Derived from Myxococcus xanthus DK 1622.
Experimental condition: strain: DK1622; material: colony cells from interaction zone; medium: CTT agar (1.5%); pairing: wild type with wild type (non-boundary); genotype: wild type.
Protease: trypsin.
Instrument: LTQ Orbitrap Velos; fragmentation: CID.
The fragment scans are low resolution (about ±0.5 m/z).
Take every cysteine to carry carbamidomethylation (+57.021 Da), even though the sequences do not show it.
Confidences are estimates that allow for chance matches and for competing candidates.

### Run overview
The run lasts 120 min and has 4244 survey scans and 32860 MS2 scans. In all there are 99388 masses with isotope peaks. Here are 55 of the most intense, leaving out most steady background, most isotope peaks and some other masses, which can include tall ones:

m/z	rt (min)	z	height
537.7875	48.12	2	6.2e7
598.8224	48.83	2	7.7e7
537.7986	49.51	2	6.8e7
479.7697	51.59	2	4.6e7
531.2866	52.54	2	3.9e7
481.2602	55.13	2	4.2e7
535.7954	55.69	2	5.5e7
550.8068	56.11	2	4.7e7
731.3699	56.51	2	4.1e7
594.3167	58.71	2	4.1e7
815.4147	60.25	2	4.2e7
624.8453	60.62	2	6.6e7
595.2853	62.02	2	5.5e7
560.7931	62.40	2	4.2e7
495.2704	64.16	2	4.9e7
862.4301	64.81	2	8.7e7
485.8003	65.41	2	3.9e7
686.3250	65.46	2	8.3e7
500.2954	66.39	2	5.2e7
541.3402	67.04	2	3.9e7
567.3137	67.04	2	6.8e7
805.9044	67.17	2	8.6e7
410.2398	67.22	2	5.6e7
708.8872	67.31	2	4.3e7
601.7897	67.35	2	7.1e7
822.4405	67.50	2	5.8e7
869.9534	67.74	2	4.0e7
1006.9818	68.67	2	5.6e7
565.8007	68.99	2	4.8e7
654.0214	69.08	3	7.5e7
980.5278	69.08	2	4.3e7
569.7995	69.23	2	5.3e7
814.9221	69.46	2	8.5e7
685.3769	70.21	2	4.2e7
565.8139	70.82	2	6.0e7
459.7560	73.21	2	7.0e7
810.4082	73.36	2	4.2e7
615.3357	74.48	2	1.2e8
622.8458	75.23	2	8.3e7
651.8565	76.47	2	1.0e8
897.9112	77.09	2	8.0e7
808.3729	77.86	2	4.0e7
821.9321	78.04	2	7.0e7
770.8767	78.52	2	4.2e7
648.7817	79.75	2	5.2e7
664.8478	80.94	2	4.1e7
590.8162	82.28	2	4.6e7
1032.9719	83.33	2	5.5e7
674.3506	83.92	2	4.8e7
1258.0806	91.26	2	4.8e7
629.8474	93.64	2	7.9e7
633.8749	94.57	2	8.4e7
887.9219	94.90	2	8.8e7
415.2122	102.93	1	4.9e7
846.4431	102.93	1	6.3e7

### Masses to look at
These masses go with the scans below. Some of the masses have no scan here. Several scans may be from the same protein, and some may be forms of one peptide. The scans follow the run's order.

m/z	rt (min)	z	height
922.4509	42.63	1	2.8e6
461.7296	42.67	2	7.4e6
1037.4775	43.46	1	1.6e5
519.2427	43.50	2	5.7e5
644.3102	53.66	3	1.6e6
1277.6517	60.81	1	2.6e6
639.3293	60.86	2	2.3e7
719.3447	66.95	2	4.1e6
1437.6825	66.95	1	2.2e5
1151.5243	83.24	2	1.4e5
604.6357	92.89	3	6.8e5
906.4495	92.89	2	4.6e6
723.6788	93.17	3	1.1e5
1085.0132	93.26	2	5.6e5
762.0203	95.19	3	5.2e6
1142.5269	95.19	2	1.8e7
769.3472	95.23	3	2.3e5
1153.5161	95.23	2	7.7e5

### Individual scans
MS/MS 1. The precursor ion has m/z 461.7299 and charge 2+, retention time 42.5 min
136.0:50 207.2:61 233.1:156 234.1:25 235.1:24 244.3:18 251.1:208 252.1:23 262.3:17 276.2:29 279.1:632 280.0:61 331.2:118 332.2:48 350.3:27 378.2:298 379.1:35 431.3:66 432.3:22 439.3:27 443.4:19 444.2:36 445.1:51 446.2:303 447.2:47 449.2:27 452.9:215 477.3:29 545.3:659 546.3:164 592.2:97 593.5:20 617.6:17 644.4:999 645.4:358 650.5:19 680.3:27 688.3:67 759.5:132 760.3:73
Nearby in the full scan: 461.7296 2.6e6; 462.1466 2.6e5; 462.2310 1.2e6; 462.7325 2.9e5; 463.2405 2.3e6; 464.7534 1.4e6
Identified fragments:
644.4: y6
545.3: y5
279.1: b2
645.4: y6 M+1
446.2: y4
378.2: b3
452.9: p-18^2
251.1: a2
546.3: y5 M+1
759.5: y7
331.2: y3
592.2: b5
760.3: y7 M+1
447.2: y4 M+1
379.1: b3 M+1
477.3: b4
350.3: a3
449.2: a4
Shortlist:
#1 YDVVDSPK (confidence 99%)
Source protein: Putative lipoprotein MlpA (mlpA, P38371)

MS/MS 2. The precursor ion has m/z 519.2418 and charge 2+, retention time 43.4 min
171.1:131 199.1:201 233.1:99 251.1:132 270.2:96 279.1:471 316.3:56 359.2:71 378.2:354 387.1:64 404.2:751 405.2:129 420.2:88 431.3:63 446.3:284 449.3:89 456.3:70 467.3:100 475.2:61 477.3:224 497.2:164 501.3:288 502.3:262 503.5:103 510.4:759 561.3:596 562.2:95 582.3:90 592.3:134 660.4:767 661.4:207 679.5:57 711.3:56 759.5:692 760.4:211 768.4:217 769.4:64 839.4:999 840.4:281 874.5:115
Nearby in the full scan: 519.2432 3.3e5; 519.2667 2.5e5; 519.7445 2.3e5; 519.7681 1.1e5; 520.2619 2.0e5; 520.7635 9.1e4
Compared with scan 1, this peptide measures about 115.02 Da heavier. Shared peaks include that scan's b2, b3, b4 and b5. Moved by the same mass: scan 1's y3 to 446.3 (y4 here), y4 to 561.3 (y5 here), y5 to 660.4 (y6 here), y6 to 759.5 (y7 here), y7 to 874.5 (y8 here).
Identified fragments:
660.4: y6
510.4: p-18^2
759.5: y7
561.3: y5
279.1: b2
378.2: b3
446.3: y4
477.3: b4
760.4: y7 M+1
661.4: y6 M+1
592.3: b5
251.1: a2
874.5: y8
562.2: y5 M+1
449.3: a4
359.2: y3
679.5: b6
Shortlist:
#1 YDVVDSPKD (confidence 99%)
Source protein: Putative lipoprotein MlpA (mlpA, P38371)

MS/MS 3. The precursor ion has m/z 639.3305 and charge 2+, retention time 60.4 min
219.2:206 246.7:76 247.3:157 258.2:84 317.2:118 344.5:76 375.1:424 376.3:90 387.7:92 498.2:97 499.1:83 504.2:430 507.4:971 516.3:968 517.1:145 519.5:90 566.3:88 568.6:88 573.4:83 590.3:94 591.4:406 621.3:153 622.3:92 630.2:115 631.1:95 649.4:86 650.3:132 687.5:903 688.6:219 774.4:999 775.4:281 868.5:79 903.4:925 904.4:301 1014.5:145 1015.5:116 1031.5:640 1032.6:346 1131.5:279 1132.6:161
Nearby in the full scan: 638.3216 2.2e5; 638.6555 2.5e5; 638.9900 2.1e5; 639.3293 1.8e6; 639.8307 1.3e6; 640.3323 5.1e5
Identified fragments:
774.4: y7
507.4: y9-18^2
516.3: y9^2
903.4: y8
687.5: y6
1031.5: y9
504.2: b4
375.1: b3
591.4: b5
1032.6: y9 M+1
904.4: y8 M+1
1131.5: b10
688.6: y6 M+1
219.2: a2
1132.6: b10 M+1
247.3: b2
1014.5: b9-18 or y9-17
317.2: y3
630.2: p-18^2
590.3: y5
387.7: y7^2
573.4: b5-18 or y5-17
344.5: y6^2
Shortlist:
#1 FVQESPSWAVK (confidence 99%)
Source protein: Putative lipoprotein MlpA (mlpA, P38371)

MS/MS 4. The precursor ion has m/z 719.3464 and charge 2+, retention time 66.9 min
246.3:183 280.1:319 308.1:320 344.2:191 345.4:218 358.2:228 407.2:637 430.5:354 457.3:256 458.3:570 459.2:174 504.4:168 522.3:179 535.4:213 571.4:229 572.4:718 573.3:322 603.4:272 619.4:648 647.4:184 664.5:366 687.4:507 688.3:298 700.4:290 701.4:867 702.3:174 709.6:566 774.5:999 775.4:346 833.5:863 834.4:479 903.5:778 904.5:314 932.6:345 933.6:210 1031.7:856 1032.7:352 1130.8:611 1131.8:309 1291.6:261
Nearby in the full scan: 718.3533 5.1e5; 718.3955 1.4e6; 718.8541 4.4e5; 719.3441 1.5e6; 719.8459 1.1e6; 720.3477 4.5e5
Relative to scan 3, this peptide measures about 160.03 Da heavier. The peaks in common include that scan's y6, y6^2, y7, y8 and y9. Moved by the same mass: scan 3's b2 to 407.2 (b3 here), b3 to 535.4 (b4 here), b4 to 664.5 (b5 here), b10 to 1291.6 (b11 here).
Identified fragments:
774.5: y7
1031.7: y9
903.5: y8
407.2: b3
1130.8: y10
687.4: y6
664.5: b5
1032.7: y9 M+1
775.4: y7 M+1
308.1: b2
280.1: a2
904.5: y8 M+1
1131.8: y10 M+1
688.3: y6 M+1
1291.6: b11
535.4: b4
344.2: y6^2
647.4: b5-17
246.3: y2
Shortlist:
#1 CFVQESPSWAVK (confidence 99%)
Source protein: Putative lipoprotein MlpA (mlpA, P38371)

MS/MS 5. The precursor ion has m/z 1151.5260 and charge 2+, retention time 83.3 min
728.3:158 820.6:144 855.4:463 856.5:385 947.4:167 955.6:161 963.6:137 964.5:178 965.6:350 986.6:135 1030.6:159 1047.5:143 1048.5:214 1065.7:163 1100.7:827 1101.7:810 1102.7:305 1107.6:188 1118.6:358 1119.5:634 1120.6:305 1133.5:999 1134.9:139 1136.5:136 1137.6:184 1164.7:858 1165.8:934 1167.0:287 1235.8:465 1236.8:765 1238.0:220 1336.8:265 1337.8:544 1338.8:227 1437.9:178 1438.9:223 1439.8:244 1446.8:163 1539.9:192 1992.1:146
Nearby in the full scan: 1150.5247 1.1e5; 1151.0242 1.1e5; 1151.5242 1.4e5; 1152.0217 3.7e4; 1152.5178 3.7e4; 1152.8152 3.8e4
Identified fragments:
1164.7: y10
1235.8: y11
855.4: y7
1118.6: b11-18
1336.8: y12
1048.5: b10-17
964.5: b9
1437.9: y13
947.4: b9-17
1065.7: b10
1047.5: b10-18
1136.5: b11
Shortlist:
#1 DANGDECTTTAPLVELM[Oxidation]GVYK as its M+2 isotope (confidence 50%)
#2 DAN[Deamidated]GDECTTTAPLVELM[Oxidation]GVYK as its M+1 isotope (confidence 40%)
Source protein: Putative lipoprotein MlpA (mlpA, P38371)

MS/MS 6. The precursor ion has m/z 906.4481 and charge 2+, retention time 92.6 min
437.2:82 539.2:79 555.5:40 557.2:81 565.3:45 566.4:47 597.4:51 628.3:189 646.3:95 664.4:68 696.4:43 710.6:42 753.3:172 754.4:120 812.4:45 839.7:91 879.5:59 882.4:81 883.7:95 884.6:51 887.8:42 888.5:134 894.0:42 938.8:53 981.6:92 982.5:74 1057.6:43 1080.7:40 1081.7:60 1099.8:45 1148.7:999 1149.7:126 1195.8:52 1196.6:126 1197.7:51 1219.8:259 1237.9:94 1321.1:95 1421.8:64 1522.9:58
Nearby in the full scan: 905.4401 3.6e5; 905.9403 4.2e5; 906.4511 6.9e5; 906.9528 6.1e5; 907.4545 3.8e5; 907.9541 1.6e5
Identified fragments:
1148.7: y10
1219.8: y11
753.3: y14-18^2
1149.7: y10 M+1
646.3: b6-18
1321.1: y12
839.7: y7
664.4: b6
1421.8: y13
1522.9: y14
938.8: y8
597.4: y5
565.3: a5
710.6: y6
Shortlist:
#1 ECTTTAPLVELMGVYK (confidence 99%)
Source protein: Putative lipoprotein MlpA (mlpA, P38371)

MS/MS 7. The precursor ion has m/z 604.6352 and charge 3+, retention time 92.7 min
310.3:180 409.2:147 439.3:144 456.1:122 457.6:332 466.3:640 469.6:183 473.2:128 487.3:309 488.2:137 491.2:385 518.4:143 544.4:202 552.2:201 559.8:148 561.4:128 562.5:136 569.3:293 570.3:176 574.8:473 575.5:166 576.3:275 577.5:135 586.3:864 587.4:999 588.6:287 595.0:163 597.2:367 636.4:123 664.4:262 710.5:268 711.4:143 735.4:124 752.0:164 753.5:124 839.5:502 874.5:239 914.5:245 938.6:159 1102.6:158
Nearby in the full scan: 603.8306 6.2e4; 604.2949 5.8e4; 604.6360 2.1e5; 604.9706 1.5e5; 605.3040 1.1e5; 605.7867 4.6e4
The same neutral mass as scan 6, at another charge and at about the same time. Shared peaks include scan 6's b6, y5, y6, y7 and y8.
Identified fragments:
466.3: y4
839.5: y7
574.8: y10^2
597.2: y5
487.3: b9^2
710.5: y6
664.4: b6
874.5: b8
310.3: y2
752.0: b14^2
938.6: y8
1102.6: b10
409.2: y3
Shortlist:
#1 ECTTTAPLVELMGVYK (confidence 99%)
Source protein: Putative lipoprotein MlpA (mlpA, P38371)

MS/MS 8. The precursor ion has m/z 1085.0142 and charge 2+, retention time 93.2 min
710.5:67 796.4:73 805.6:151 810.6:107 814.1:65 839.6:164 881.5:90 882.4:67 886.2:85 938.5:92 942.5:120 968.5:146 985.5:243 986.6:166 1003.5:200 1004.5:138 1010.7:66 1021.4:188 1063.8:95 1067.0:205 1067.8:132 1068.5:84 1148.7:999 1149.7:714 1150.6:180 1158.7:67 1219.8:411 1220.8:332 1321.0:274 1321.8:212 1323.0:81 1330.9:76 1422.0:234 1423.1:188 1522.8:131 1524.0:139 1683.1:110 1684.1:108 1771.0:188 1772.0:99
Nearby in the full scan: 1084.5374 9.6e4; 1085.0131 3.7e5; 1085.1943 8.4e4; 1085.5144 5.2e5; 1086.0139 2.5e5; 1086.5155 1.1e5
Compared with scan 7, this peptide measures about 357.13 Da heavier. The peaks in common include scan 7's y6, y7 and y8. Shifted by that mass: that scan's b6 to 1021.4 (b10 here).
Identified fragments:
1148.7: y10
1149.7: y10 M+1
1219.8: y11
1220.8: y11 M+1
1321.0: y12
1422.0: y13
1321.8: y12 M+1
1003.5: b10-18
1021.4: b10
1423.1: y13 M+1
839.6: y7
1524.0: y14 M+1
1522.8: y14
1683.1: y15
1684.1: y15 M+1
938.5: y8
1330.9: b13
710.5: y6
Shortlist:
#1 ANGDECTTTAPLVELMGVYK (confidence 90%)
Source protein: Putative lipoprotein MlpA (mlpA, P38371)

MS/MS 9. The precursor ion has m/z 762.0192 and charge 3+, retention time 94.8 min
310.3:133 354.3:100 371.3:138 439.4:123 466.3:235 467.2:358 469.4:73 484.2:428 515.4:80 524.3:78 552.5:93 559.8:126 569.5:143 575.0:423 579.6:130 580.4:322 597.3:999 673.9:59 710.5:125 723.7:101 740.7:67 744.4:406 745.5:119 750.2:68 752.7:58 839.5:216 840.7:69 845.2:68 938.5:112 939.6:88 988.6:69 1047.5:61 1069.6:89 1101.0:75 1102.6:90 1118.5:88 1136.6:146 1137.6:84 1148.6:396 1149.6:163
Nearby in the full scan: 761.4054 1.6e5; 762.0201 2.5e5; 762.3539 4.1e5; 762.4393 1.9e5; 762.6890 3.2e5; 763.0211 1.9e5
Relative to scan 8, the neutral mass is about 115.02 Da heavier. Shared peaks include scan 8's y6, y7, y8 and y10. Shifted by that mass: that scan's b10 to 1136.6 (b11 here).
Identified fragments:
597.3: y5
575.0: y10^2
1148.6: y10
580.4: y5-17
466.3: y4
839.5: y7
1149.6: y10 M+1
1136.6: b11
310.3: y2
559.8: b11-18^2
710.5: y6
938.5: y8
723.7: b14^2
1069.6: b20^2
1118.5: b11-18
1137.6: b11 M+1
524.3: b10-18^2
840.7: y7 M+1
845.2: b8-18
1047.5: b10-18
673.9: b13^2
Shortlist:
#1 DANGDECTTTAPLVELMGVYK (confidence 90%)
Source protein: Putative lipoprotein MlpA (mlpA, P38371)

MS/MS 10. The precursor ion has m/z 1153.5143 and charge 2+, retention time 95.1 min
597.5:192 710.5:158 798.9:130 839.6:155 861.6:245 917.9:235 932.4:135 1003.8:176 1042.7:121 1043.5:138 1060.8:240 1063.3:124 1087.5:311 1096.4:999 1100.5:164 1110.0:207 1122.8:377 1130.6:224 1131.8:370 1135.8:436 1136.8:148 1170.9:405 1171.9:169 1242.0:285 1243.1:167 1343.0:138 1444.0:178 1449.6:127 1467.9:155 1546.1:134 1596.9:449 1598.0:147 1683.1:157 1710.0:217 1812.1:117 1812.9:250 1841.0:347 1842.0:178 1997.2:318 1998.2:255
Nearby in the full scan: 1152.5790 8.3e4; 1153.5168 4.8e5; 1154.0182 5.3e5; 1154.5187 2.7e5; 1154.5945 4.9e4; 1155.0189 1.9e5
Identified fragments: no ion series assigned
Shortlist: unknown

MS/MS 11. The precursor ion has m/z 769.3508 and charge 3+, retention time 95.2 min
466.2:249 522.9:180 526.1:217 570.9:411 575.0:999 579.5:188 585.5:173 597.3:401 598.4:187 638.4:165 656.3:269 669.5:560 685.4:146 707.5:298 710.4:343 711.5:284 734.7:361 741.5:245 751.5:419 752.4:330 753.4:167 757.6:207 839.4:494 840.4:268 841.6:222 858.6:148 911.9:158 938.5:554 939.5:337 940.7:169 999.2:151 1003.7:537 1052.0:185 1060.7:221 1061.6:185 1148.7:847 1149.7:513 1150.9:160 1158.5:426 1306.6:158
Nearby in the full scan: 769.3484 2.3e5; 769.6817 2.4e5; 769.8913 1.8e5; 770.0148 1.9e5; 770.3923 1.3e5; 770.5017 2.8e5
Compared with scan 9, this peptide measures about 21.99 Da heavier. Shared peaks include scan 9's y4, y5, y6, y7, y8, y10 and y10^2. Shifted by that mass, divided by the ion's charge: that scan's b11 to 1158.5, b14^2 to 734.7.
Identified fragments:
575.0: y10^2
1148.7: y10
938.5: y8
1003.7: y18^2
1149.7: y10 M+1
839.4: y7
1158.5: b11
570.9: b11-18^2
597.3: y5
734.7: b14^2
710.4: y6
939.5: y8 M+1
840.4: y7 M+1
466.2: y4
1060.7: y19^2
579.5: b11^2
598.4: y5 M+1
911.9: b17-18^2
999.2: b19^2
Shortlist:
#1 DANGDECTTTAPLVELMGVYK + a sodium ion in place of a proton (+21.982 Da) (site open) (confidence 90%)
Source protein: Putative lipoprotein MlpA (mlpA, P38371)

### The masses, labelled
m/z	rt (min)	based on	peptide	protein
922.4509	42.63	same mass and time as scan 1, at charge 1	YDVVDSPK	mlpA
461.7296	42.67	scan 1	YDVVDSPK	mlpA
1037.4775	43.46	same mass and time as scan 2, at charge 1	YDVVDSPKD	mlpA
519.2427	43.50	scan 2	YDVVDSPKD	mlpA
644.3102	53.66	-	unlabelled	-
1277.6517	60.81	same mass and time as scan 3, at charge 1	FVQESPSWAVK	mlpA
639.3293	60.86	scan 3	FVQESPSWAVK	mlpA
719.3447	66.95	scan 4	CFVQESPSWAVK	mlpA
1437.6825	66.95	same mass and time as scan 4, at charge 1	CFVQESPSWAVK	mlpA
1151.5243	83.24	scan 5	DANGDECTTTAPLVELM[Oxidation]GVYK as its M+2 isotope (uncertain)	mlpA
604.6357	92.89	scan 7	ECTTTAPLVELMGVYK	mlpA
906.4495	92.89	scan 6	ECTTTAPLVELMGVYK	mlpA
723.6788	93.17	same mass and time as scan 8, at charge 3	ANGDECTTTAPLVELMGVYK	mlpA
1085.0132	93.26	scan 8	ANGDECTTTAPLVELMGVYK	mlpA
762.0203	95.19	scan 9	DANGDECTTTAPLVELMGVYK	mlpA
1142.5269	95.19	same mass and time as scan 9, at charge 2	DANGDECTTTAPLVELMGVYK	mlpA
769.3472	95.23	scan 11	DANGDECTTTAPLVELMGVYK with a sodium ion in place of a proton (+21.982 Da) (unlocalised)	mlpA
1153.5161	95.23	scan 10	unlabelled	-

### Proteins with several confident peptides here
- Scans 1, 2, 3, 4, 5, 6, 7, 8, 9 and 11: 7 peptides of Putative lipoprotein MlpA (mlpA, P38371). These scans cover residues 31-71 of its 236 residues.